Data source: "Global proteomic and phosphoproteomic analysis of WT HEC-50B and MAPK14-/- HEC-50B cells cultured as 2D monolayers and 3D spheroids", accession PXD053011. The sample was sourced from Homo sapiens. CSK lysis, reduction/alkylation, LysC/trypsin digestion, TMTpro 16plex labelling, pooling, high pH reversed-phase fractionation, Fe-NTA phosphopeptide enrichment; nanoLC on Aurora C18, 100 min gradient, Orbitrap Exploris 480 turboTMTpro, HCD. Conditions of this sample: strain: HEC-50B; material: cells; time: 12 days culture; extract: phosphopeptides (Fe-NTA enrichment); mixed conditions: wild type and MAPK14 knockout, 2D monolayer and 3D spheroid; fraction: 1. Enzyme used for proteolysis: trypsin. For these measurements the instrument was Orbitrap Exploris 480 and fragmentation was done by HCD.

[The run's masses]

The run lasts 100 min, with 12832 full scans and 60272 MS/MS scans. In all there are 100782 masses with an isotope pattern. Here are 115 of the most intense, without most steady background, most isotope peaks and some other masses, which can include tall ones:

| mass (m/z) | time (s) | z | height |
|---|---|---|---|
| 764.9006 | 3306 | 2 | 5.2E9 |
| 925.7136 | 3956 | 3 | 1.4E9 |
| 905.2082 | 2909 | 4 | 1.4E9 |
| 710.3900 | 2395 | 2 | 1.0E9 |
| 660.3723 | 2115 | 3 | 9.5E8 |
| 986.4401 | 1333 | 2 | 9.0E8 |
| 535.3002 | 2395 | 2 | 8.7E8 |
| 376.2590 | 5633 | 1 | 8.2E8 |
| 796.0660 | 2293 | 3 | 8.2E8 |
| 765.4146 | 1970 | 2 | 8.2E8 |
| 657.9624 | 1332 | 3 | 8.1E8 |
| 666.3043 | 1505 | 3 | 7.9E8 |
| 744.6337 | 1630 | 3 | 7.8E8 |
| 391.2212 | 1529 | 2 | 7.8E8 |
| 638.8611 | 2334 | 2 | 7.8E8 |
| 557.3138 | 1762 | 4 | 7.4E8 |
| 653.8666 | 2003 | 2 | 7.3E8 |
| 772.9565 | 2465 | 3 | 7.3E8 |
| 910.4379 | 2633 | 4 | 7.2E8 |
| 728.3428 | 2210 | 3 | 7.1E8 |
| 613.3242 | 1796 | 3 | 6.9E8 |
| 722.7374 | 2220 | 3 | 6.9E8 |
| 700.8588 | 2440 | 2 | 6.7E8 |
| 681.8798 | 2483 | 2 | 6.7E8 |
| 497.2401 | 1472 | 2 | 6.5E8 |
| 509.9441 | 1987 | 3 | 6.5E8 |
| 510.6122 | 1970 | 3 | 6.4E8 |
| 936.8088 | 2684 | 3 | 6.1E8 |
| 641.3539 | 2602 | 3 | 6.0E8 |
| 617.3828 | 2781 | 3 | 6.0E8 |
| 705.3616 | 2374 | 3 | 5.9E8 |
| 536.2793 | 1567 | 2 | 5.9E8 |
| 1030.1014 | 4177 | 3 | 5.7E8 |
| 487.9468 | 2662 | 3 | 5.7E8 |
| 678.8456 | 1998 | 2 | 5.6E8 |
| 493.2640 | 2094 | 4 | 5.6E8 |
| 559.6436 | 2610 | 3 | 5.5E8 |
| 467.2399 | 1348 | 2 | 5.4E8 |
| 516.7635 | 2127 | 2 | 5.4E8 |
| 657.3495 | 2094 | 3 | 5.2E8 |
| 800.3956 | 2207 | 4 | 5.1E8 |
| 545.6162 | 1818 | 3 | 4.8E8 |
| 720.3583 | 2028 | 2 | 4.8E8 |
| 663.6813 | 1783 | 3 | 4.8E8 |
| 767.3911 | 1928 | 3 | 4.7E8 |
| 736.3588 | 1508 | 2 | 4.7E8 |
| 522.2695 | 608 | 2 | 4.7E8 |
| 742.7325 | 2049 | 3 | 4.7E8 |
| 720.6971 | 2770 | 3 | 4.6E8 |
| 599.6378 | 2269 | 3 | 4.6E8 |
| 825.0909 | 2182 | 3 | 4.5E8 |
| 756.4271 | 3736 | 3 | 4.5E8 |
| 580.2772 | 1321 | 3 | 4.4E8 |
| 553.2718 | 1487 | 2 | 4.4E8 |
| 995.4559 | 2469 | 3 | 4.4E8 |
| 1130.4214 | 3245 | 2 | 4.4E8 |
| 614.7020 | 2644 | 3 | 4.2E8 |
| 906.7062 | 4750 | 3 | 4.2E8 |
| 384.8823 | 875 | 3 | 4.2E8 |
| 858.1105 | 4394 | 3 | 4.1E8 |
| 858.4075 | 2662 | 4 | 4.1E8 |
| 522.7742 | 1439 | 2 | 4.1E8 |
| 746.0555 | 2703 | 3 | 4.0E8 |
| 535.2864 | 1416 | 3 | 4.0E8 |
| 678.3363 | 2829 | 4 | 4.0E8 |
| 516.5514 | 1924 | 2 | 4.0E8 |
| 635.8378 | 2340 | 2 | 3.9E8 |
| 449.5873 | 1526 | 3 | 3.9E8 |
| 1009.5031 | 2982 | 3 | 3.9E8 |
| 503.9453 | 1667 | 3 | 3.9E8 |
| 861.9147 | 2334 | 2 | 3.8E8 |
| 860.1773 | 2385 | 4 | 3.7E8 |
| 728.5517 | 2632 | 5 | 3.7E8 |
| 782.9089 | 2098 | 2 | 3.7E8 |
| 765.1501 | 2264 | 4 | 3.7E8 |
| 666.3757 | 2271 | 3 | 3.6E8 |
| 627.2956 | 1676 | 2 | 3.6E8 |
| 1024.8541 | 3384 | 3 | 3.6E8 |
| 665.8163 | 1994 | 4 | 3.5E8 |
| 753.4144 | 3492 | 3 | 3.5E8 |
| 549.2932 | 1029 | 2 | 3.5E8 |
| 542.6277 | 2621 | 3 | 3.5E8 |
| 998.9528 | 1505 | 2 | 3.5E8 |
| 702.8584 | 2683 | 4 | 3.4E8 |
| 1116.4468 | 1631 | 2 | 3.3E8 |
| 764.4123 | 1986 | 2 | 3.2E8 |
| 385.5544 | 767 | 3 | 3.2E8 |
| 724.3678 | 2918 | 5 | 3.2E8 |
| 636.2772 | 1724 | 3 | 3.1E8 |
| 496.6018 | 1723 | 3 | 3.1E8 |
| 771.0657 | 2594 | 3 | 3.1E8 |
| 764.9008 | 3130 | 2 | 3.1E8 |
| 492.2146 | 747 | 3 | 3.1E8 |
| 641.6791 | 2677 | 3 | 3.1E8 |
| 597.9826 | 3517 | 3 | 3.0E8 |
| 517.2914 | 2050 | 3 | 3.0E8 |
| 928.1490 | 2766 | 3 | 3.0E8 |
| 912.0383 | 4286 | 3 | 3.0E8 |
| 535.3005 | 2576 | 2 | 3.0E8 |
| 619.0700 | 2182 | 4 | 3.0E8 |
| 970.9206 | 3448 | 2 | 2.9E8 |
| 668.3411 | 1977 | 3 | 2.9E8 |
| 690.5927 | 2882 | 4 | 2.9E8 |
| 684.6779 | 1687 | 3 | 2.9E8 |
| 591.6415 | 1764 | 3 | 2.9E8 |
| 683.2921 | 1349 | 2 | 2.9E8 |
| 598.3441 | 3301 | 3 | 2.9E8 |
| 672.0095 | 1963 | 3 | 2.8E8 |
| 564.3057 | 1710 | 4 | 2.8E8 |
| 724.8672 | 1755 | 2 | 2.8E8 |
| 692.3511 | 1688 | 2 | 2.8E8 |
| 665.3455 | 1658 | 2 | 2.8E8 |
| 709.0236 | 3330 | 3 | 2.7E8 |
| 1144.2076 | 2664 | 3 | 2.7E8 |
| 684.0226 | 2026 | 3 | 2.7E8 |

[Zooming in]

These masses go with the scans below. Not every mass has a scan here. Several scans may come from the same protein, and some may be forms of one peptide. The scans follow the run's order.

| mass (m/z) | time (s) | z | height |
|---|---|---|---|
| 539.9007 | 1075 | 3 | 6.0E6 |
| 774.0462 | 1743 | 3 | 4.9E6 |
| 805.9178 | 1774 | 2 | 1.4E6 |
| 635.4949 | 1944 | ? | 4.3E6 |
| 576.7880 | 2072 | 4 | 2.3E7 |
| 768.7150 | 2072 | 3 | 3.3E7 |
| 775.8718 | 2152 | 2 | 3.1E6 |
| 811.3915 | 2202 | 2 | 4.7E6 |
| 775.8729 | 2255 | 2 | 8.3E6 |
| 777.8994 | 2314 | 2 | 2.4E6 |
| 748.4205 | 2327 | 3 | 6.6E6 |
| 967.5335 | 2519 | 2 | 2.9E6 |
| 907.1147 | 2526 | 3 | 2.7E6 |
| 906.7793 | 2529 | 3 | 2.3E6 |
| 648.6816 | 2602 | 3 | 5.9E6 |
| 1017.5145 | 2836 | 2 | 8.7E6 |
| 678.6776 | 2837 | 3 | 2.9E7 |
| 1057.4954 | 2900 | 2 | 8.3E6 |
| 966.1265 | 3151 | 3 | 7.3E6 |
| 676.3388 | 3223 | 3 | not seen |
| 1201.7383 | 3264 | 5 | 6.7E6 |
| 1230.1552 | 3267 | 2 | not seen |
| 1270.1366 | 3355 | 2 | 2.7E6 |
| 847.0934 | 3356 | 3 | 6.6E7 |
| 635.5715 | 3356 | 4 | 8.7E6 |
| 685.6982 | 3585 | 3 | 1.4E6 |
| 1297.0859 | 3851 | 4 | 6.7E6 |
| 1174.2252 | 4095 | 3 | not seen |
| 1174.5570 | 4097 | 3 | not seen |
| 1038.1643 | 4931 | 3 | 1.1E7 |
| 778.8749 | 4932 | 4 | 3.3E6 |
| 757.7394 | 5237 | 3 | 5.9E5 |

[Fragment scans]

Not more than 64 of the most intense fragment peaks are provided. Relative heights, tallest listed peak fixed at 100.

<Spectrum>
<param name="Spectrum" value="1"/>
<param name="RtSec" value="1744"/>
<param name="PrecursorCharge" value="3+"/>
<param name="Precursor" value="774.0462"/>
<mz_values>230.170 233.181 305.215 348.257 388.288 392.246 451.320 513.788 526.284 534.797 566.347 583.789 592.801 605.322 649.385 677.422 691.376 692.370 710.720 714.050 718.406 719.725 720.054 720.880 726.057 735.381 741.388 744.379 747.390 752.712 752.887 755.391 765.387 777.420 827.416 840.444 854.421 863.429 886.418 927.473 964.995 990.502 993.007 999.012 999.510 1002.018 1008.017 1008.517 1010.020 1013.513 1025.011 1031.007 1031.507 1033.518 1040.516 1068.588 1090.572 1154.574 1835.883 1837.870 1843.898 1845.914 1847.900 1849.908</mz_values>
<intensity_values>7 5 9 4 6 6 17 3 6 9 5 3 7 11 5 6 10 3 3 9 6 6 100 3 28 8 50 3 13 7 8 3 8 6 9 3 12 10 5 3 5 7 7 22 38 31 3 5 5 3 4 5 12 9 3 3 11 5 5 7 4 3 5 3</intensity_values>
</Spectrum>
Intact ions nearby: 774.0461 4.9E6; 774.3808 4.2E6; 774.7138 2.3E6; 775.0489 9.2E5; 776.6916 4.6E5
Assigned peaks:
mz,ion
451.320,y1 +K[TMTpro]
566.347,y2 +D
1154.574,y7
752.887,y10^2+ +GHR
392.246,b1 +[TMTpro]-S
583.789,b8^2+
649.385,y3-CH4SO
1090.572,y7-CH4SO
720.880,y10-CH4SO^2+
744.379,y10-NH3^2+
605.322,b4-H3PO4
718.406,b5-H3PO4
1068.588,b8-H3PO4
534.797,b8-H3PO4^2+
755.391,b12-H3PO4^2+
886.418,b14-H3PO4^2+
741.388,prec-H3PO4^3+
752.712,prec-CH4SO^3+
305.215,whole tag
Best candidate: [TMTpro]-SS[Phospho]GSLGHRPSQEM[Oxidation]DK[TMTpro] - possible or [TMTpro]-SSGS[Phospho]LGHRPSQEM[Oxidation]DK[TMTpro] - possible

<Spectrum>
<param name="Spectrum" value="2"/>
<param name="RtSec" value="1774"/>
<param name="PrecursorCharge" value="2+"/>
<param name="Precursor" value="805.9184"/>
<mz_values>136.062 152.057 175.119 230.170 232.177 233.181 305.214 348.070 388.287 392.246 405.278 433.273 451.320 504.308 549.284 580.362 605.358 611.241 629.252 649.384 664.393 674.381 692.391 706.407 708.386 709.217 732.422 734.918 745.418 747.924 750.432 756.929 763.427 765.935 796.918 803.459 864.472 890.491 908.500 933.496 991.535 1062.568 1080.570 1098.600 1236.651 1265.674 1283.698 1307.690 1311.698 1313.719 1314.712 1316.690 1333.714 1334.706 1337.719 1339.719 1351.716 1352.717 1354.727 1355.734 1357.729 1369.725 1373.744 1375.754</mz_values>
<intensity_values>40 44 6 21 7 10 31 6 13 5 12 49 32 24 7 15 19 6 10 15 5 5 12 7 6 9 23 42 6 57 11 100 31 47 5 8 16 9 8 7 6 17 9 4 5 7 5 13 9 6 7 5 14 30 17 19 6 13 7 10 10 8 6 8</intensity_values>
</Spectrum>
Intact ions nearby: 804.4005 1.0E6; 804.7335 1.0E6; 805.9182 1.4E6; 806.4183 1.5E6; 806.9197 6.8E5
Assigned peaks:
mz,ion
451.320,y1 +K[TMTpro]
580.362,y2 +E
433.273,b1 +[TMTpro]-Q
504.308,b2 +A
605.358,b3 +T
692.391,b4 +S
763.427,b5 +A
864.472,b6 +T
649.384,y3-H3PO4
750.432,y4-H3PO4
908.500,y6-H3PO4
674.381,b4-H2O
745.418,b5-H2O
933.496,b7-H3PO4
405.278,a1
664.393,a4
756.929,prec-H3PO4^2+
796.918,prec-H2O^2+
305.214,whole tag
Best candidate: [TMTpro]-QATSATS[Phospho]EK[TMTpro] - confident

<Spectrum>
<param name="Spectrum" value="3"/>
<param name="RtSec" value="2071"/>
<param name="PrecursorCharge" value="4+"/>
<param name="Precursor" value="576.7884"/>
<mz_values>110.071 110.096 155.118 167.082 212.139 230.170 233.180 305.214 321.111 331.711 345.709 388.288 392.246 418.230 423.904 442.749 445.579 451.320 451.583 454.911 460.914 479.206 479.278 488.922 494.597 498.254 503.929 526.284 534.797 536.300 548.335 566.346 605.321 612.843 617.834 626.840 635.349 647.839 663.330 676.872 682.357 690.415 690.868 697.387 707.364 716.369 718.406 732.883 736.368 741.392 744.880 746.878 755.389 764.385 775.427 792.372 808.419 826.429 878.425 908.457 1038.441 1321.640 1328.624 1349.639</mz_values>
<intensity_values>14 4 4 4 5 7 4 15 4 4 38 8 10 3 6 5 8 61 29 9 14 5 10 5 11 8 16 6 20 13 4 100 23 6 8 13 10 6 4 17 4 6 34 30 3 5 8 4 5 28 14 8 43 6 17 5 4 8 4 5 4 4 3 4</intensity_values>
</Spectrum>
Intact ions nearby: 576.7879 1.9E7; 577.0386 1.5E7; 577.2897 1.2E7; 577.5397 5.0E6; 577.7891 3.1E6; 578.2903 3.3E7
Assigned peaks:
mz,ion
451.320,y1 +K[TMTpro]
566.346,y2 +D
697.387,y3 +M
826.429,y4 +E
647.839,y8^2+
716.369,y9^2+ +H
744.880,y10^2+ +G
392.246,b1 +[TMTpro]-S
479.278,b2 +S
536.300,b3 +G
548.335,y2-H2O
808.419,y4-H2O
707.364,y9-H2O^2+
736.368,y10-NH3^2+
605.321,b4-H3PO4
718.406,b5-H3PO4
775.427,b6-H3PO4
534.797,b8-H3PO4^2+
626.840,b10-H3PO4^2+
690.868,b11-H3PO4^2+
755.389,b12-H3PO4^2+
878.425,b14-H3PO4^2+
110.071,imm. H
305.214,whole tag
Best candidate: [TMTpro]-SSGS[Phospho]LGHRPSQEMDK[TMTpro] - confident

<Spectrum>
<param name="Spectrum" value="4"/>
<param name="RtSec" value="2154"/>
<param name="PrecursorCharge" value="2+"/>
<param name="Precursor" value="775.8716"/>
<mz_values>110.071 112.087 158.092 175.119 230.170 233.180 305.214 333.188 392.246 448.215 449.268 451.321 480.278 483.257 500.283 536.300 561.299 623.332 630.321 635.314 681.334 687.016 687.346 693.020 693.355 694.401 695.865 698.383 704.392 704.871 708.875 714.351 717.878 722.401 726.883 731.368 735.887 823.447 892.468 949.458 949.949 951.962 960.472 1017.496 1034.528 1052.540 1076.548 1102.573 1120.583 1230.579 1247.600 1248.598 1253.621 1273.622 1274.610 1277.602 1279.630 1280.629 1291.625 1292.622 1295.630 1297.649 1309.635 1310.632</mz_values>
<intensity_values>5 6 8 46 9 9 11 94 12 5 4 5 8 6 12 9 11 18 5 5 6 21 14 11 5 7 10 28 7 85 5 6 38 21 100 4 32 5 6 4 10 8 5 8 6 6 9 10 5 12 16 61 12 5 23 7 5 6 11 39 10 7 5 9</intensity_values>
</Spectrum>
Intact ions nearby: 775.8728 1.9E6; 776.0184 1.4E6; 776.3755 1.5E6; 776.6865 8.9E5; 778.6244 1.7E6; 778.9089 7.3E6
Assigned peaks:
mz,ion
175.119,y1 +R
333.188,y3 +GT
448.215,y4 +D
561.299,y5 +L
392.246,b1 +[TMTpro]-S
449.268,b2 +G
536.300,b3 +S
623.332,b4 +S
722.401,b5 +V
823.447,b6 +T
158.092,y1-NH3
630.321,y6-H3PO4
731.368,y7-H3PO4
704.392,b5-H2O
892.468,b7-H3PO4
1120.583,b9-H3PO4
694.401,a5
726.883,prec-H3PO4^2+
112.087,imm. R-NH3
305.214,whole tag
Best candidate: [TMTpro]-SGSSVTS[Phospho]LDGTR - confident

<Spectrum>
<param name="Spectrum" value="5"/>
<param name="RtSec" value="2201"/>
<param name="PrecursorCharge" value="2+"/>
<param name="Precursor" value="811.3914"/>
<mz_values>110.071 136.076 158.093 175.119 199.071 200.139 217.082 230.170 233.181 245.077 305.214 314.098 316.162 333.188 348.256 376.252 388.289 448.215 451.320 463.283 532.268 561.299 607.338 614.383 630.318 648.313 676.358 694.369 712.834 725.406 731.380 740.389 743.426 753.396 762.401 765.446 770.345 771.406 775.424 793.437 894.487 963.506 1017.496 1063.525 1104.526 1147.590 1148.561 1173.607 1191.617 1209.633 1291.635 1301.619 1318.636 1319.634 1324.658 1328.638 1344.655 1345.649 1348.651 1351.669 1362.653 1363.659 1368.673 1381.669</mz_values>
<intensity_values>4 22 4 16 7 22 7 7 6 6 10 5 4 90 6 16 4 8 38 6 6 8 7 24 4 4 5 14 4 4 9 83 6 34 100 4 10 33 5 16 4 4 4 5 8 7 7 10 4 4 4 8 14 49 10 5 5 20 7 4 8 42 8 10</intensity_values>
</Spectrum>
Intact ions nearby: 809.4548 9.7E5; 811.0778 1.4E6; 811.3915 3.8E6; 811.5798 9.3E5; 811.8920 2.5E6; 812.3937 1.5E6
Compared with scan 4, this peptide measures about 71.04 Da heavier. The peaks in common include scan 4's y1, y3, y4 and y5. Shifted by that mass: scan 4's b1 to 463.283 (b2 here), b3 to 607.338 (b4 here), b4 to 694.369 (b5 here), b5 to 793.437 (b6 here), b6 to 894.487 (b7 here).
Assigned peaks:
mz,ion
175.119,y1 +R
333.188,y3 +GT
448.215,y4 +D
561.299,y5 +L
376.252,b1 +[TMTpro]-A
463.283,b2 +S
607.338,b4 +GS
694.369,b5 +S
793.437,b6 +V
894.487,b7 +T
158.093,y1-NH3
316.162,y3-NH3
630.318,y6-H3PO4
1148.561,y12-H3PO4
676.358,b5-H2O
775.424,b6-H2O
963.506,b8-H3PO4
1191.617,b10-H3PO4
348.256,a1
765.446,a6
762.401,prec-H3PO4^2+
305.214,whole tag
Best candidate: [TMTpro]-ASGSSVTS[Phospho]LDGTR - confident

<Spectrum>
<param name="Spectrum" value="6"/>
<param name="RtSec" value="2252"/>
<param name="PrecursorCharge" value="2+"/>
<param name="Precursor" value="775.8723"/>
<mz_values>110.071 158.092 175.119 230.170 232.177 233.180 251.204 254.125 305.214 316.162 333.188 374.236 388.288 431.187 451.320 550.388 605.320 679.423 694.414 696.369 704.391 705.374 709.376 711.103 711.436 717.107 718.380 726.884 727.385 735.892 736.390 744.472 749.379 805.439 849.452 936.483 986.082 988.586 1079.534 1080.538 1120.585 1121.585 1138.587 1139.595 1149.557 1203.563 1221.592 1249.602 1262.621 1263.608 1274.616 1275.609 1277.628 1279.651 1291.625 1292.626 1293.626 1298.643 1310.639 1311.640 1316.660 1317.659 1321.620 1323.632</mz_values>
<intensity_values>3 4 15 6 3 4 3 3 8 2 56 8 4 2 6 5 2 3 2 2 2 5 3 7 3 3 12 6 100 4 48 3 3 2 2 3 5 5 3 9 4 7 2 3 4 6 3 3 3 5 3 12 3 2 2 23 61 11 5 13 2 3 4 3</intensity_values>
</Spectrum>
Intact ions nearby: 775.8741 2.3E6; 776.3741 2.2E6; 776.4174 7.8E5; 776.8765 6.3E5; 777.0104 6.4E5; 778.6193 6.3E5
Assigned peaks:
mz,ion
175.119,y1 +R
333.188,y3 +GT
749.379,y7
1079.534,y11
158.092,y1-NH3
316.162,y3-NH3
431.187,y4-NH3
605.320,b4-H3PO4
704.391,b5-H3PO4
805.439,b6-H3PO4
1120.585,b9-H3PO4
726.884,prec-H3PO4^2+
305.214,whole tag
Best candidate: [TMTpro]-S[Phospho]GSSVTSLDGTR - probable

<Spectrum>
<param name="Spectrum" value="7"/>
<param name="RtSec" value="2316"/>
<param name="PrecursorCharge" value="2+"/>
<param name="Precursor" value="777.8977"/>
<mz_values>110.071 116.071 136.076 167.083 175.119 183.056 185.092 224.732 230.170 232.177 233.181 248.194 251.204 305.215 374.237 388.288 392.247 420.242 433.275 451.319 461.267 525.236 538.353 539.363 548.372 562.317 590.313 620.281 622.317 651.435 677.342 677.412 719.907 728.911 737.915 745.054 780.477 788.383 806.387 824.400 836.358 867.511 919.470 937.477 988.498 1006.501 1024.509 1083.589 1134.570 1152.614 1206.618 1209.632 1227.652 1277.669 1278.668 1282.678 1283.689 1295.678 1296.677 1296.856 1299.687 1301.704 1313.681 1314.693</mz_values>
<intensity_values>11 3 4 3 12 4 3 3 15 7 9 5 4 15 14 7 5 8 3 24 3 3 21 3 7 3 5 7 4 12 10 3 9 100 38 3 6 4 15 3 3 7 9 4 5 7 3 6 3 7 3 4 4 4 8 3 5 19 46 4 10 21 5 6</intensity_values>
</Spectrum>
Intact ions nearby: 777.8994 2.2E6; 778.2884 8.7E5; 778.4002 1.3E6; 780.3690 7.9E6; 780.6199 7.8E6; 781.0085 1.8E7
Assigned peaks:
mz,ion
451.319,y1 +K[TMTpro]
538.353,y2 +S
651.435,y3 +L
780.477,y4 +E
867.511,y5 +S
1083.589,y7 +SE
461.267,b2-H3PO4
590.313,b3-H3PO4
677.342,b4-H3PO4
806.387,b5-H3PO4
919.470,b6-H3PO4
1006.501,b7-H3PO4
728.911,prec-H3PO4^2+
305.215,whole tag
Best candidate: [TMTpro]-S[Phospho]SESELSK[TMTpro] - likely or [TMTpro]-SS[Phospho]ESELSK[TMTpro] - unlikely

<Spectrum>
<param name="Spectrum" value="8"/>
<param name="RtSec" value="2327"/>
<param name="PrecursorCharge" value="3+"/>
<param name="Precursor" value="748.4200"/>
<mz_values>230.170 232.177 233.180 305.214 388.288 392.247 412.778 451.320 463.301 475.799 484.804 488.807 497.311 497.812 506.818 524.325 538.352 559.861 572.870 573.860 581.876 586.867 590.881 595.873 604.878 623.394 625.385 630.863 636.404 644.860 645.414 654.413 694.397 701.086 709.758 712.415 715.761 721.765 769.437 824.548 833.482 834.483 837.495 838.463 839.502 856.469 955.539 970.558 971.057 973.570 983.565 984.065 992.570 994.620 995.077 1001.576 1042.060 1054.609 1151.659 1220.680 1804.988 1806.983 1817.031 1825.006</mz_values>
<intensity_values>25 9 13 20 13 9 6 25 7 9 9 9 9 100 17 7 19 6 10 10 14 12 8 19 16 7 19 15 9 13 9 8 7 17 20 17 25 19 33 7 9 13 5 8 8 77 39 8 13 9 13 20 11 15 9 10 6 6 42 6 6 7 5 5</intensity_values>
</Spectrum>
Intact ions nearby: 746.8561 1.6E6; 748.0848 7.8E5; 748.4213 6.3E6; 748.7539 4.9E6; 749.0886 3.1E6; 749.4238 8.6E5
Assigned peaks:
mz,ion
451.320,y1 +K[TMTpro]
538.352,y2 +S
625.385,y3 +S
712.415,y4 +S
769.437,y5 +G
856.469,y6 +S
955.539,y7 +V
1054.609,y8 +V
1151.659,y9 +P
392.247,b1 +[TMTpro]-S
824.548,b2 +K[TMTpro]
412.778,b2^2+
463.301,b3^2+ +T
644.860,b6^2+ +S[Phospho]PV
694.397,b7^2+ +V
838.463,y6-H2O
1220.680,y10-H3PO4
994.620,b4-H3PO4
497.812,b4-H3PO4^2+
595.873,b6-H3PO4^2+
645.414,b7-H3PO4^2+
715.761,prec-H3PO4^3+
305.214,whole tag
Best candidate: [TMTpro]-SK[TMTpro]TS[Phospho]PVVSGSSSK[TMTpro] - confident

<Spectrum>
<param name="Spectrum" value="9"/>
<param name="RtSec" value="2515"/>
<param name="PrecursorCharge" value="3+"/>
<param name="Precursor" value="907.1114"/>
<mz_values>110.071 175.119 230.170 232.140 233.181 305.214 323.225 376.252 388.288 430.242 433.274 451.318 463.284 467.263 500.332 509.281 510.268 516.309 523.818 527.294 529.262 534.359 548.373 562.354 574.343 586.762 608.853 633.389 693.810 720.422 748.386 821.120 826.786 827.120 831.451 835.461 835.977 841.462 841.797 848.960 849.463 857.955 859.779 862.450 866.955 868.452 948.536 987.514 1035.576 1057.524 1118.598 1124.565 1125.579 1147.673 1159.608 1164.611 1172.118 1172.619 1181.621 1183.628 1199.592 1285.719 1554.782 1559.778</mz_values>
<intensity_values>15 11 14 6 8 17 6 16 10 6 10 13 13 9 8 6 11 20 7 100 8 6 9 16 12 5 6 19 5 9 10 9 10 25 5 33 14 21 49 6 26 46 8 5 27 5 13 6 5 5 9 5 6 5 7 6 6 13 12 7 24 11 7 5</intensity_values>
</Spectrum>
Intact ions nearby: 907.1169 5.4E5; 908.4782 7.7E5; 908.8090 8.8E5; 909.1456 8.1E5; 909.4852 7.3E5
Assigned peaks:
mz,ion
175.119,y1 +R
232.140,y2 +G
430.242,y4 +PT
527.294,y5 +P
523.818,y7^2+ +SK[TMTpro]
1147.673,y8 +T
574.343,y8^2+
376.252,b1 +[TMTpro]-A
463.284,b2 +S
562.354,b3 +V
633.389,b4 +A
720.422,b5 +S
849.463,b6 +E
948.536,b7 +V
509.281,y5-H2O
510.268,y5-NH3
608.853,y9-H3PO4^2+
831.451,b6-H2O
1118.598,b9-H2O
534.359,a3
305.214,whole tag
Best candidate: [TMTpro]-ASVASEVSTTS[Phospho]S[Phospho]TSK[TMTpro]PPTGR via the M+1 peak - possible or [TMTpro]-ASVASEVST[Phospho]TSS[Phospho]TSK[TMTpro]PPTGR via the M+1 peak - unlikely or [TMTpro]-ASVASEVS[Phospho]TTSS[Phospho]TSK[TMTpro]PPTGR via the M+1 peak - unlikely or [TMTpro]-ASVASEVSTT[Phospho]SS[Phospho]TSK[TMTpro]PPTGR via the M+1 peak - unlikely

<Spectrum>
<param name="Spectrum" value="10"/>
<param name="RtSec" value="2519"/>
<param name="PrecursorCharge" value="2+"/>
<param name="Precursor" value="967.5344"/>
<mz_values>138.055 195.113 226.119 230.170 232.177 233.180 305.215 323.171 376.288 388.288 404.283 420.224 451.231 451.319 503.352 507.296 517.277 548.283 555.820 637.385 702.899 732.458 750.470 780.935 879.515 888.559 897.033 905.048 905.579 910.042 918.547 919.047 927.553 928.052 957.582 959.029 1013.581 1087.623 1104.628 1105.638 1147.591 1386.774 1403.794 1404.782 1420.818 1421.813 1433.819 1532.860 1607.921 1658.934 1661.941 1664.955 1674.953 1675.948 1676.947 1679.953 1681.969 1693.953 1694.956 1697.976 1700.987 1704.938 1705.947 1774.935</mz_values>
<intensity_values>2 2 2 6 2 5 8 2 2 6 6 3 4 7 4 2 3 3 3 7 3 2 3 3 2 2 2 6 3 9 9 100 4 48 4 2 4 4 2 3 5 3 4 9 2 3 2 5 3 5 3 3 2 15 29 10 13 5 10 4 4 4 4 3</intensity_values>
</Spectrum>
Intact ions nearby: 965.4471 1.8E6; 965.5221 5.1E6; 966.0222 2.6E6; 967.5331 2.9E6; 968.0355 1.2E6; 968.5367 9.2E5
Assigned peaks:
mz,ion
451.319,y1 +K[TMTpro]
637.385,y3 +GE
750.470,y4 +I
879.515,y5 +E
404.283,b1 +[TMTpro]-V
503.352,b2 +V
732.458,b4 +TQ
888.559,b5 +R
1104.628,y7-H3PO4
957.582,b6-H3PO4
376.288,a1
918.547,prec-H3PO4^2+
959.029,prec-NH3^2+
305.215,whole tag
Best candidate: [TMTpro]-VVTQRS[Phospho]EIGEK[TMTpro] - probable

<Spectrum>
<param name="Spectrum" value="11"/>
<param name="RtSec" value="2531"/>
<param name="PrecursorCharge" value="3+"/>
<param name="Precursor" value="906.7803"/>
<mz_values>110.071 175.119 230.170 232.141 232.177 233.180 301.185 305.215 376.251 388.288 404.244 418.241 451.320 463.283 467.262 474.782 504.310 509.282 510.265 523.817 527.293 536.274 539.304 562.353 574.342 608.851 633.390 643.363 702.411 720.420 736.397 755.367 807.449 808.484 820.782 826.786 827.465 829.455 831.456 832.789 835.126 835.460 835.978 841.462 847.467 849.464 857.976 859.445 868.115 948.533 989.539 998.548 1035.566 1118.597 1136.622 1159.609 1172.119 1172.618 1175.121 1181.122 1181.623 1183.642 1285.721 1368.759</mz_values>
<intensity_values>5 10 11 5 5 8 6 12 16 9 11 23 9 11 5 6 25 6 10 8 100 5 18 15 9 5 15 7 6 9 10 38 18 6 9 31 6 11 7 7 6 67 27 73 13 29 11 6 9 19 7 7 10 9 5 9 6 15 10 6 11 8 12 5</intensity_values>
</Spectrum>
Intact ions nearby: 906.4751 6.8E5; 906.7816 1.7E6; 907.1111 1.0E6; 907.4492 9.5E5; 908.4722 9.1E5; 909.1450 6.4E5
Assigned peaks:
mz,ion
175.119,y1 +R
232.141,y2 +G
527.293,y5 +PPT
523.817,y7^2+ +SK[TMTpro]
574.342,y8^2+ +T
376.251,b1 +[TMTpro]-A
463.283,b2 +S
562.353,b3 +V
633.390,b4 +A
720.420,b5 +S
849.464,b6 +E
948.533,b7 +V
1035.566,b8 +S
1136.622,b9 +T
509.282,y5-H2O
510.265,y5-NH3
608.851,y9-H3PO4^2+
702.411,b5-H2O
831.456,b6-H2O
1118.597,b9-H2O
305.215,whole tag
Best candidate: [TMTpro]-ASVASEVSTTS[Phospho]S[Phospho]TSK[TMTpro]PPTGR - likely or [TMTpro]-ASVASEVSTT[Phospho]SS[Phospho]TSK[TMTpro]PPTGR - unlikely or [TMTpro]-ASVASEVSTTS[Phospho]ST[Phospho]SK[TMTpro]PPTGR - unlikely or [TMTpro]-ASVASEVST[Phospho]TSS[Phospho]TSK[TMTpro]PPTGR - unlikely

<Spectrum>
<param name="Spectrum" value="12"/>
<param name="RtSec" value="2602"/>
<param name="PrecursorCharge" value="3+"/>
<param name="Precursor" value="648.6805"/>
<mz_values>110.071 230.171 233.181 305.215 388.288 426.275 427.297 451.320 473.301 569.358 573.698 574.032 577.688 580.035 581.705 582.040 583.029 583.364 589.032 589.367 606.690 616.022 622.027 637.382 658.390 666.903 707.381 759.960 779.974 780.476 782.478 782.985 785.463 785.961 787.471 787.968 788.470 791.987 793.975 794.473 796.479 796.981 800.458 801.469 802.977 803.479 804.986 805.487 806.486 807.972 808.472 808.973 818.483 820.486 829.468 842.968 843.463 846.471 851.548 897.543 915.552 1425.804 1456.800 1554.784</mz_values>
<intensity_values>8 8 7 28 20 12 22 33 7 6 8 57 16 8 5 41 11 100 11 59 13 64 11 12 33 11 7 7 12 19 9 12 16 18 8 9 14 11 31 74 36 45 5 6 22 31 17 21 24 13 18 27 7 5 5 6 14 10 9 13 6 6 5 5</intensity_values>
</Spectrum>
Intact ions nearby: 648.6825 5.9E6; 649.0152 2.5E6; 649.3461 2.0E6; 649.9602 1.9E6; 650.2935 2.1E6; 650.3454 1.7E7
Assigned peaks: no ion series assigned
Best candidate: not identified

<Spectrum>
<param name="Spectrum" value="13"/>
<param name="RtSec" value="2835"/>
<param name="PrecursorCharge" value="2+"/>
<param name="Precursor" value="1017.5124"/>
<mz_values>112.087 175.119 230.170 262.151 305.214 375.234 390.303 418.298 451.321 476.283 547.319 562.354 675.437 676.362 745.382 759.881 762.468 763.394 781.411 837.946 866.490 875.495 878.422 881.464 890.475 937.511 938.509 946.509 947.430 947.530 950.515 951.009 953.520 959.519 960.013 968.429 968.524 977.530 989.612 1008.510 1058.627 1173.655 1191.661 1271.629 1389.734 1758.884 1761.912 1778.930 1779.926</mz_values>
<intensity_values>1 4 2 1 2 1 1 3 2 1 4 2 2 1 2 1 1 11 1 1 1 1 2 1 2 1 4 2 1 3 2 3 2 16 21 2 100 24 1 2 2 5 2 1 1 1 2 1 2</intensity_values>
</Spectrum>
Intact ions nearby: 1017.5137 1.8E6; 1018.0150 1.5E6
Assigned peaks:
mz,ion
175.119,y1 +R
262.151,y2 +S
375.234,y3 +I
476.283,y4 +T
547.319,y5 +A
676.362,y6 +E
763.394,y7 +S
878.422,y8 +D
418.298,b1 +[TMTpro]-L
562.354,b3 +GS
675.437,b4 +L
762.468,b5 +S
989.612,b7 +AR
1271.629,b9 +S[Phospho]D
745.382,y7-H2O
759.881,y15-H3PO4^2+
1058.627,b8-H3PO4
1173.655,b9-H3PO4
1389.734,b11-H3PO4
781.411,b13-H3PO4^2+
837.946,b14-H3PO4^2+
881.464,b15-H3PO4^2+
390.303,a1
968.524,prec-H3PO4^2+
1008.510,prec-H2O^2+
112.087,imm. R-NH3
305.214,whole tag
Best candidate: [TMTpro]-LGSLSARS[Phospho]DSEATISR - confident

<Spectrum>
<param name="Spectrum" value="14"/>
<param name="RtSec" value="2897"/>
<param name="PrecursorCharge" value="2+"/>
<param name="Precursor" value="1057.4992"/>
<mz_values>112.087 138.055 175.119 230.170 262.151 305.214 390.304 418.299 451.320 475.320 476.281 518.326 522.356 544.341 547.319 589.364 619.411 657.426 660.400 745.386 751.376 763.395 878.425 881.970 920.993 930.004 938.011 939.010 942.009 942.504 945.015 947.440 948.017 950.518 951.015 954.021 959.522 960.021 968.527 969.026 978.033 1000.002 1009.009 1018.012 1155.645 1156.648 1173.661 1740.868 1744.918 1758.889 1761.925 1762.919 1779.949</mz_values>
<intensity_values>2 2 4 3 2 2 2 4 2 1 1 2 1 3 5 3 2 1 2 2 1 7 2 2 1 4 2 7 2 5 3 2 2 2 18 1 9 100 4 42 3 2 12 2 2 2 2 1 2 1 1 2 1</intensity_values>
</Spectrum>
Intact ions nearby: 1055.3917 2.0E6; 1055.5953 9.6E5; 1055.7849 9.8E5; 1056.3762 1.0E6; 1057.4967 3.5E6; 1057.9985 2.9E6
Against scan 13, the neutral mass is about 79.97 Da heavier. The peaks in common include that scan's b1, y1, y2, y4, y5, y7 and y8.
Assigned peaks:
mz,ion
175.119,y1 +R
262.151,y2 +S
476.281,y4 +TI
547.319,y5 +A
763.395,y7 +SE
878.425,y8 +D
418.299,b1 +[TMTpro]-L
475.320,b2 +G
745.386,y7-H2O
947.440,y9-H3PO4
544.341,b3-H3PO4
657.426,b4-H3PO4
390.304,a1
112.087,imm. R-NH3
305.214,whole tag
Best candidate: [TMTpro]-LGS[Phospho]LSARS[Phospho]DSEATISR - likely or [TMTpro]-LGS[Phospho]LS[Phospho]ARSDSEATISR - unlikely or [TMTpro]-LGS[Phospho]LSARSDS[Phospho]EATISR - unlikely or [TMTpro]-LGSLS[Phospho]ARS[Phospho]DSEATISR - unlikely

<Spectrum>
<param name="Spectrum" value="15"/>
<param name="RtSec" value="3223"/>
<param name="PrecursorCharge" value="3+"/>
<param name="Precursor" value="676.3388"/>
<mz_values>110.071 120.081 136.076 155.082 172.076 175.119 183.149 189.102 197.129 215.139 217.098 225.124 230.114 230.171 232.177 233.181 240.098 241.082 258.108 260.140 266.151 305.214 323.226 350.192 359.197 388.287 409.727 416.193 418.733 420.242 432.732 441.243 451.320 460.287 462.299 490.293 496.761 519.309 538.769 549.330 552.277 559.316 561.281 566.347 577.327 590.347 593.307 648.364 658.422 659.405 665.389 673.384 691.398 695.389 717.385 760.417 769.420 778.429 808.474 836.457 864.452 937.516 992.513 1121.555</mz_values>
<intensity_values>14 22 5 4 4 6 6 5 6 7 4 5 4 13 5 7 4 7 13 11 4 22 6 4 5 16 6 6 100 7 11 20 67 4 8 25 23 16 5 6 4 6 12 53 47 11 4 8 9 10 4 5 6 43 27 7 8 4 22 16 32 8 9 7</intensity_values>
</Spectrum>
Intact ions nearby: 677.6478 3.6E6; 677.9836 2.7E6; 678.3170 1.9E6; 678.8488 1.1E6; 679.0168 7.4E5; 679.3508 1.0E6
Assigned peaks:
mz,ion
451.320,y1 +K[TMTpro]
566.347,y2 +D
695.389,y3 +E
808.474,y4 +L
937.516,y5 +E
490.293,b2 +[TMTpro]-NA
577.327,b3 +S
648.364,b4 +A
559.316,b3-H2O
717.385,b5-H3PO4
864.452,b6-H3PO4
992.513,b7-H3PO4
1121.555,b8-H3PO4
462.299,a2
549.330,a3
230.114,int(ASA)
240.098,int(QE-H2O)
258.108,int(QE)
120.081,imm. F
305.214,whole tag
Best candidate: [TMTpro]-NASAS[Phospho]FQELEDK[TMTpro] - confident

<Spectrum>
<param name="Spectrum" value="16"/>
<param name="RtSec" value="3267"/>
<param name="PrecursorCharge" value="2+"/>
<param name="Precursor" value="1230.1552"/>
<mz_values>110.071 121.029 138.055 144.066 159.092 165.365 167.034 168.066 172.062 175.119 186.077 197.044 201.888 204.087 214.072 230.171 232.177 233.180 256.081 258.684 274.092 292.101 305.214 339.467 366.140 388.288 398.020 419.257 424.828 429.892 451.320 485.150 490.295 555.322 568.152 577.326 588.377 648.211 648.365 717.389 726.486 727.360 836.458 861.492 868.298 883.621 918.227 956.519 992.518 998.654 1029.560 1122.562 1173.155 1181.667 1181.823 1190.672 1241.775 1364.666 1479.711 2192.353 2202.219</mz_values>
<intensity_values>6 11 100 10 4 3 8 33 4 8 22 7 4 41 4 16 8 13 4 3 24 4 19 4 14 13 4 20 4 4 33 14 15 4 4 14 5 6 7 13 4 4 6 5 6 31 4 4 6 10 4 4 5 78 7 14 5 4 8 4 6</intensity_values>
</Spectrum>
Relative to scan 15, this peptide measures about 432.30 Da heavier. Recurring here: scan 15's b2, b3, b4 and y1. Shifted by that mass: scan 15's y2 to 998.654 (y3 here).
Assigned peaks:
mz,ion
451.320,y1 +K[TMTpro]
883.621,y2 +K[TMTpro]
998.654,y3 +D
419.257,b1 +[TMTpro]-N
490.295,b2 +A
577.326,b3 +S
648.365,b4 +A
717.389,b5-H3PO4
992.518,b7-H3PO4
305.214,whole tag
Best candidate: [TMTpro]-NASAS[Phospho]FQELEDK[TMTpro]K[TMTpro] - confident

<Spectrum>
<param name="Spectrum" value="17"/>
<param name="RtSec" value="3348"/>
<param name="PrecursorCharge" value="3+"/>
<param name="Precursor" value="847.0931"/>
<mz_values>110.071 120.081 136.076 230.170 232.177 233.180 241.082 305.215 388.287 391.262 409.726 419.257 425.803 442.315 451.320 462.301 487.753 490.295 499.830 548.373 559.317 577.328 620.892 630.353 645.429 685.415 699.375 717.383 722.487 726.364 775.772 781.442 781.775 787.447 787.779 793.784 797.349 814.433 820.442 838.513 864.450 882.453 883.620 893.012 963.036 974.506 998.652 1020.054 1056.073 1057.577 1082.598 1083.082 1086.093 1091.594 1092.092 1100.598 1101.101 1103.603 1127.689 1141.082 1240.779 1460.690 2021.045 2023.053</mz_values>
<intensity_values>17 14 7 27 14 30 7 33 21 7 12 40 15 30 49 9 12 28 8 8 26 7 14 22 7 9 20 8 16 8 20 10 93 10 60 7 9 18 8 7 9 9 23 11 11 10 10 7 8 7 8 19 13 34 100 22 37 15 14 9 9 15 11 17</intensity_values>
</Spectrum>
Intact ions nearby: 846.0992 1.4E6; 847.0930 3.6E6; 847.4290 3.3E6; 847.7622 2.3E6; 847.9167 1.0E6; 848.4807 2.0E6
Against scan 16, this peptide measures about 79.96 Da heavier. The peaks in common include scan 16's b1, b2, y1, y2 and y3.
Assigned peaks:
mz,ion
451.320,y1 +K[TMTpro]
883.620,y2 +K[TMTpro]
442.315,y2^2+
998.652,y3 +D
499.830,y3^2+
1127.689,y4 +E
1240.779,y5 +L
620.892,y5^2+
685.415,y6^2+ +E
419.257,b1 +[TMTpro]-N
490.295,b2 +A
893.012,y10-H3PO4^2+
2023.053,y12-H3PO4
559.317,b3-H3PO4
630.353,b4-H3PO4
797.349,b5-H3PO4
391.262,a1
462.301,a2
814.433,prec-H3PO4^3+
120.081,imm. F
305.215,whole tag
Best candidate: [TMTpro]-NAS[Phospho]AS[Phospho]FQELEDK[TMTpro]K[TMTpro] - confident

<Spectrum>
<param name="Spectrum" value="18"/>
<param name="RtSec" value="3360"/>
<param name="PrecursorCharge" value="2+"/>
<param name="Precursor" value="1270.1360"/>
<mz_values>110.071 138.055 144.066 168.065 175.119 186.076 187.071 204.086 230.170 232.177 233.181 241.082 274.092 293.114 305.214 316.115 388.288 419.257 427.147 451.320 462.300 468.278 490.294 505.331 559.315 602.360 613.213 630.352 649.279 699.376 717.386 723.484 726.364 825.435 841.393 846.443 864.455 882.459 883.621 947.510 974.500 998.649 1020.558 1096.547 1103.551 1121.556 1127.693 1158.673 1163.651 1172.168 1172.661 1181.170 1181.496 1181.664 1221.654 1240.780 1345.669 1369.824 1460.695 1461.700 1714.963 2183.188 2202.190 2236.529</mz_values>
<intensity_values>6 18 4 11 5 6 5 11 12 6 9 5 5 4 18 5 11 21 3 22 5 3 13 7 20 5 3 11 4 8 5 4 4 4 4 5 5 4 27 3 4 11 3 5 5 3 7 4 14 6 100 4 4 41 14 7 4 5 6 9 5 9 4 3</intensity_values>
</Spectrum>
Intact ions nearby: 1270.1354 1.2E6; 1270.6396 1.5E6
Same neutral mass as scan 17, in a different charge state and at about the same time. Recurring here: scan 17's b1, b2, y1, y2, y3, y4 and y5.
Assigned peaks:
mz,ion
451.320,y1 +K[TMTpro]
883.621,y2 +K[TMTpro]
998.649,y3 +D
1127.693,y4 +E
1240.780,y5 +L
1369.824,y6 +E
419.257,b1 +[TMTpro]-N
490.294,b2 +A
559.315,b3-H3PO4
630.352,b4-H3PO4
462.300,a2
305.214,whole tag
Best candidate: [TMTpro]-NAS[Phospho]AS[Phospho]FQELEDK[TMTpro]K[TMTpro] - confident

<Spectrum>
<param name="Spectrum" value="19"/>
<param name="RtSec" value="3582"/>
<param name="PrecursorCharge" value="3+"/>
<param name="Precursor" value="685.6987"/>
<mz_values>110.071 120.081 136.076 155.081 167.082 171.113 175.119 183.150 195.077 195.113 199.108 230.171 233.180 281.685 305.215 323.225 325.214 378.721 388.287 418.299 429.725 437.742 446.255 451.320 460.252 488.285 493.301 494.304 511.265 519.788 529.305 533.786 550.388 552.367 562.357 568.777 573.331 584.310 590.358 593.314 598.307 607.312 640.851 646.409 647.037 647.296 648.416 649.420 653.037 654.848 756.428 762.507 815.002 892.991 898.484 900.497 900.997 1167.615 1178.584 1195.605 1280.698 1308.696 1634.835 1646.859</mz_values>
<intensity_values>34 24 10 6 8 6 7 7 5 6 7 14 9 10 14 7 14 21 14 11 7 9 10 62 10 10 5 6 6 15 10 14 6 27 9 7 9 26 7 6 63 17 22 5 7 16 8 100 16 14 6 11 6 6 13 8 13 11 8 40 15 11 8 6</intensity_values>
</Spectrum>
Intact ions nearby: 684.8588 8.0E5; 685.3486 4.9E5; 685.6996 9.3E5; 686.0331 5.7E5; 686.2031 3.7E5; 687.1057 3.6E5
Assigned peaks:
mz,ion
451.320,y1 +K[TMTpro]
552.367,y2 +T
649.420,y3 +P
325.214,y3^2+
762.507,y4 +I
590.358,b2 +[TMTpro]-RE
647.296,b7^2+
573.331,b2-NH3
756.428,b4-H3PO4
378.721,b4-H3PO4^2+
460.252,b5-H3PO4^2+
533.786,b6-H3PO4^2+
1195.605,b7-H3PO4
598.307,b7-H3PO4^2+
1308.696,b8-H3PO4
654.848,b8-H3PO4^2+
653.037,prec-H3PO4^3+
171.113,int(PT-CO)
199.108,int(PT)
120.081,imm. F
136.076,imm. Y
305.215,whole tag
Best candidate: [TMTpro]-REPS[Phospho]YFEIPTK[TMTpro] - confident

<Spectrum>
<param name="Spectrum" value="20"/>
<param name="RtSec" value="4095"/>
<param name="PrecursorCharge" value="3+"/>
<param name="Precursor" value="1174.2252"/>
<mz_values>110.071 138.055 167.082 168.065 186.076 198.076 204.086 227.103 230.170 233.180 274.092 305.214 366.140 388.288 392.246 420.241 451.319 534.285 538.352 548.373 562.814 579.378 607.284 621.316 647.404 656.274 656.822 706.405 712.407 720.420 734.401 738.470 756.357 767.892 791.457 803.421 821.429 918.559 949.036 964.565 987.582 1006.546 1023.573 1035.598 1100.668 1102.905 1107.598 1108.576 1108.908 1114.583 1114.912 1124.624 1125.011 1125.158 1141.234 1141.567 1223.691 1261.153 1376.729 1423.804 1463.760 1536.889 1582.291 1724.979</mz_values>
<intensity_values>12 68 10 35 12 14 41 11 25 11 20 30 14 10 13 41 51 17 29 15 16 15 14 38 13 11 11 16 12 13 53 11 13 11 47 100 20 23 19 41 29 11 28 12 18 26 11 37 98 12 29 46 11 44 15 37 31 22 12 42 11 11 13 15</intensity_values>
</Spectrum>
Assigned peaks:
mz,ion
451.319,y1 +K[TMTpro]
1023.573,y6
1124.624,y7 +T
562.814,y7^2+
1223.691,y8 +V
1423.804,y10 +SL
712.407,y10^2+
1536.889,y11 +I
1724.979,y13 +ST
949.036,y15^2+ +TA
1006.546,y16^2+ +D
420.241,b1 +[TMTpro]-D
534.285,b2 +N
621.316,b3 +S
734.401,b4 +I
1107.598,y7-NH3
1261.153,y21-H3PO4^2+
803.421,b5-H3PO4
392.246,a1
706.405,a4
1141.234,prec-H3PO4^3+
305.214,whole tag
1141.567,prec-H3PO4^3+ 13C
Best candidate: [TMTpro]-DNSIS[Phospho]PES[Phospho]DVDTASTISLVTGETERK[TMTpro] via the M+1 peak - confident

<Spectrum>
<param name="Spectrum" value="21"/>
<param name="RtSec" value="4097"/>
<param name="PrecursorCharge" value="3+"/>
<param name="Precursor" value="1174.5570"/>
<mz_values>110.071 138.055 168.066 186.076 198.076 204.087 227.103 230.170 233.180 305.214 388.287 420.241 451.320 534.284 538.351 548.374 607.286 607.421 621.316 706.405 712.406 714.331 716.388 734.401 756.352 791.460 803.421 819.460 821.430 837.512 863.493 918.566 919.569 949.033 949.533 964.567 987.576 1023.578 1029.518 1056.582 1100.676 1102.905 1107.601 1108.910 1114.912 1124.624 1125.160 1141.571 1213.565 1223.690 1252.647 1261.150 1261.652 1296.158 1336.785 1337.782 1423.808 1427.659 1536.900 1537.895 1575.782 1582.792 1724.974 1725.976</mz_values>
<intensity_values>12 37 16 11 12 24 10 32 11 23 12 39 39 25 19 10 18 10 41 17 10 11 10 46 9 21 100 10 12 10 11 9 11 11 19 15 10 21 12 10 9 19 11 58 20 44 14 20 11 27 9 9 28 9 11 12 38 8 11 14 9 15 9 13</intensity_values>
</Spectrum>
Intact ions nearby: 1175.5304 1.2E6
Assigned peaks:
mz,ion
451.320,y1 +K[TMTpro]
607.421,y2 +R
837.512,y4 +TE
1023.578,y6 +GE
1124.624,y7 +T
1223.690,y8 +V
1336.785,y9 +L
1423.808,y10 +S
712.406,y10^2+
1536.900,y11 +I
1724.974,y13 +ST
949.033,y15^2+ +TA
420.241,b1 +[TMTpro]-D
534.284,b2 +N
621.316,b3 +S
734.401,b4 +I
949.533,y5-NH3
1107.601,y7-NH3
1261.150,y21-H3PO4^2+
716.388,b4-H2O
803.421,b5-H3PO4
1029.518,b7-H3PO4
706.405,a4
227.103,int(PE)
305.214,whole tag
1261.652,y21-H3PO4^2+ 13C
1337.782,y9 13C
1537.895,y11 13C
1725.976,y13 13C
Best candidate: [TMTpro]-DNSIS[Phospho]PES[Phospho]DVDTASTISLVTGETERK[TMTpro] via the M+2 peak - probable

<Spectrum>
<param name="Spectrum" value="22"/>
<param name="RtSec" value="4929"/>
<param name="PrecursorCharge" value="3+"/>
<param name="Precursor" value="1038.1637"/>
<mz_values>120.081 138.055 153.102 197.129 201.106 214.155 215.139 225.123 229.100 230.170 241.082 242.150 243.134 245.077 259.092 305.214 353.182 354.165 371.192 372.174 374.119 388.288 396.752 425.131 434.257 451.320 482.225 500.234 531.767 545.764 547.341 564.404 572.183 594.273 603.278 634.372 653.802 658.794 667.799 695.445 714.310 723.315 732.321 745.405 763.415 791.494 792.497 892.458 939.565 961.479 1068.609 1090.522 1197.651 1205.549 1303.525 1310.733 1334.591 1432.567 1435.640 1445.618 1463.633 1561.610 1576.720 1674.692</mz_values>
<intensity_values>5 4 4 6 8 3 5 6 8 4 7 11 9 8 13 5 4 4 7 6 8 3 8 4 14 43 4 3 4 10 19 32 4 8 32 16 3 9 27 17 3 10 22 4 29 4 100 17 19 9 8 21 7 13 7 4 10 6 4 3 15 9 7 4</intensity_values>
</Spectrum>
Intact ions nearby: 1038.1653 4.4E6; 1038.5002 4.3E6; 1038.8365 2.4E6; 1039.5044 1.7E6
Assigned peaks:
mz,ion
451.320,y1 +K[TMTpro]
564.404,y2 +L
695.445,y3 +M
792.497,y4 +P
396.752,y4^2+
939.565,y5 +F
1068.609,y6 +E
1197.651,y7 +E
1310.733,y8 +L
434.257,b1 +[TMTpro]-E
547.341,b2 +L
634.372,b3 +S
763.415,b4 +E
892.458,b5 +E
1303.525,b8 +S[Phospho]ED
1432.567,b9 +E
1561.610,b10 +E
1674.692,b11 +L
745.405,b4-H2O
961.479,b6-H3PO4
1090.522,b7-H3PO4
1205.549,b8-H3PO4
1334.591,b9-H3PO4
1463.633,b10-H3PO4
1576.720,b11-H3PO4
201.106,int(PM-CO)
214.155,int(LQ-CO)
215.139,int(EL-CO)
225.123,int(EL-H2O)
229.100,int(PM)
241.082,int(EE-H2O)
242.150,int(LQ)
243.134,int(EL)
245.077,int(ED)
259.092,int(EE)
353.182,int(ELQ-H2O)
354.165,int(EEL-H2O)
371.192,int(ELQ)
372.174,int(EEL)
374.119,int(EDE)
500.234,int(EELQ)
120.081,imm. F
305.214,whole tag
Best candidate: [TMTpro]-ELSEES[Phospho]EDEELQLEEFPMLK[TMTpro] - confident

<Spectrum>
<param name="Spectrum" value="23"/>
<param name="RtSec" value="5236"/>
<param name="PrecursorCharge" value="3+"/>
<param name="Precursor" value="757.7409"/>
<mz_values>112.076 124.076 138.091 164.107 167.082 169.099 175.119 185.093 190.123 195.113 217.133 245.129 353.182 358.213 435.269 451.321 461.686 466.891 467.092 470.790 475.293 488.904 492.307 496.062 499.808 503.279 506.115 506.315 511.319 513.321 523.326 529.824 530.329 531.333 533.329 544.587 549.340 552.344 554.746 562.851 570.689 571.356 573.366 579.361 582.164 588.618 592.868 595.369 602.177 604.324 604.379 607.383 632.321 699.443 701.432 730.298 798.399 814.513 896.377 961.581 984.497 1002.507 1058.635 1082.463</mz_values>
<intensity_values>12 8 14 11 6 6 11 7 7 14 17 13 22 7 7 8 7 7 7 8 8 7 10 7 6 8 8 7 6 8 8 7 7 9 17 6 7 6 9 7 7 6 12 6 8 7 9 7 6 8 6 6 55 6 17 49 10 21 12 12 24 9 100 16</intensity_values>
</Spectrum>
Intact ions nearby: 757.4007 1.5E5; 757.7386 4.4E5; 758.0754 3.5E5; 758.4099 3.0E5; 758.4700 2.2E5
Assigned peaks:
mz,ion
175.119,y1 +R
573.366,y5
701.432,y6 +Q
814.513,y7 +L
961.581,y8 +F
1058.635,y9 +P
529.824,y9^2+
730.298,b3 +[TMTpro]-S[Phospho]EE
503.279,b2-H3PO4
632.321,b3-H3PO4
896.377,b5-H2O
1002.507,b7-H3PO4
1082.463,b7-H2O
167.082,int(PS-H2O)
185.093,int(PS)
217.133,int(PF-CO)
245.129,int(PF)
358.213,int(IPF)
530.329,y9^2+ 13C
Best candidate: [TMTpro]-S[Phospho]EEPSVSIPFLQTALLR - probable

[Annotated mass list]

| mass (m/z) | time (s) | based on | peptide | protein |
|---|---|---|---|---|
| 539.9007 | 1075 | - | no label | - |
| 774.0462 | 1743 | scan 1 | [TMTpro]-SS[Phospho]GSLGHRPSQEM[Oxidation]DK[TMTpro] (site uncertain) | CEP170 |
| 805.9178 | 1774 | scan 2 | [TMTpro]-QATSATS[Phospho]EK[TMTpro] | CEP170 |
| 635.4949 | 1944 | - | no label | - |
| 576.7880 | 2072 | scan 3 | [TMTpro]-SSGS[Phospho]LGHRPSQEMDK[TMTpro] | CEP170 |
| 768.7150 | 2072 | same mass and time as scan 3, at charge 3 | [TMTpro]-SSGS[Phospho]LGHRPSQEMDK[TMTpro] | CEP170 |
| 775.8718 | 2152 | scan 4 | [TMTpro]-SGSSVTS[Phospho]LDGTR | NDRG1 |
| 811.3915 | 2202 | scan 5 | [TMTpro]-ASGSSVTS[Phospho]LDGTR | NDRG1 |
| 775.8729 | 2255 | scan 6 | [TMTpro]-S[Phospho]GSSVTSLDGTR | NDRG1 |
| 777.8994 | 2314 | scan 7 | [TMTpro]-S[Phospho]SESELSK[TMTpro] (site uncertain) | CEP170 |
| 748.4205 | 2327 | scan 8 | [TMTpro]-SK[TMTpro]TS[Phospho]PVVSGSSSK[TMTpro] | CEP170 |
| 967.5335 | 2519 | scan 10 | [TMTpro]-VVTQRS[Phospho]EIGEK[TMTpro] | CEP170 |
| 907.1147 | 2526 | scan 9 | [TMTpro]-ASVASEVSTTS[Phospho]S[Phospho]TSK[TMTpro]PPTGR via the M+1 peak (site uncertain) | CEP170 |
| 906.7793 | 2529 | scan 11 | [TMTpro]-ASVASEVSTTS[Phospho]S[Phospho]TSK[TMTpro]PPTGR (site uncertain) | CEP170 |
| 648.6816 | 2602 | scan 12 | no label | - |
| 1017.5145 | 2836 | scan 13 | [TMTpro]-LGSLSARS[Phospho]DSEATISR | CEP170 |
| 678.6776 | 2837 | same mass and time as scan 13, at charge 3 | [TMTpro]-LGSLSARS[Phospho]DSEATISR | CEP170 |
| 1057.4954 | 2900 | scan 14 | [TMTpro]-LGS[Phospho]LSARS[Phospho]DSEATISR (site uncertain) | CEP170 |
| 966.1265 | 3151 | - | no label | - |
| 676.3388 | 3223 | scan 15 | [TMTpro]-NASAS[Phospho]FQELEDK[TMTpro] | DNAJC2 |
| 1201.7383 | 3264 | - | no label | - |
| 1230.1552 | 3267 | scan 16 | [TMTpro]-NASAS[Phospho]FQELEDK[TMTpro]K[TMTpro] | DNAJC2 |
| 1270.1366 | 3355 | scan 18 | [TMTpro]-NAS[Phospho]AS[Phospho]FQELEDK[TMTpro]K[TMTpro] | DNAJC2 |
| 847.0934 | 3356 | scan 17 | [TMTpro]-NAS[Phospho]AS[Phospho]FQELEDK[TMTpro]K[TMTpro] | DNAJC2 |
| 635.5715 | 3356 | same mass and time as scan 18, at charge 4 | [TMTpro]-NAS[Phospho]AS[Phospho]FQELEDK[TMTpro]K[TMTpro] | DNAJC2 |
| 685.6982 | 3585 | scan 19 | [TMTpro]-REPS[Phospho]YFEIPTK[TMTpro] | CEP170 (or a close relative) |
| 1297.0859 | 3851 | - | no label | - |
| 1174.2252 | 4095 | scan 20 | [TMTpro]-DNSIS[Phospho]PES[Phospho]DVDTASTISLVTGETERK[TMTpro] via the M+1 peak | CEP170 |
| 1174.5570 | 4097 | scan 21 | [TMTpro]-DNSIS[Phospho]PES[Phospho]DVDTASTISLVTGETERK[TMTpro] via the M+2 peak | CEP170 |
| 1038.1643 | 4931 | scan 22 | [TMTpro]-ELSEES[Phospho]EDEELQLEEFPMLK[TMTpro] | DNAJC2 |
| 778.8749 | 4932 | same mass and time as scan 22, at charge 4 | [TMTpro]-ELSEES[Phospho]EDEELQLEEFPMLK[TMTpro] | DNAJC2 |
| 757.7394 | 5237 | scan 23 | [TMTpro]-S[Phospho]EEPSVSIPFLQTALLR | CEP170 |

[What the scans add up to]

- Scans 1, 2, 3, 7, 8, 9, 10, 11, 13, 14, 19, 20, 21 and 23: 10 peptides of Centrosomal protein of 170 kDa (CEP170, Q5SW79). These scans cover residues 125-132, 236-246, 446-477, 482-490, 662-672, 926-951, 1076-1088, 1122-1141 and 1158-1173 of its 1584 residues. 1 of the peptides could also come from a close relative.
- Scans 4, 5 and 6: 2 peptides of Protein NDRG1 (NDRG1, Q92597). These scans cover residues 329-341 of its 394 residues.
- Scans 15, 16, 17, 18 and 22: 3 peptides of DnaJ homolog subfamily C member 2 (DNAJC2, Q99543). These scans cover residues 45-77 of its 621 residues.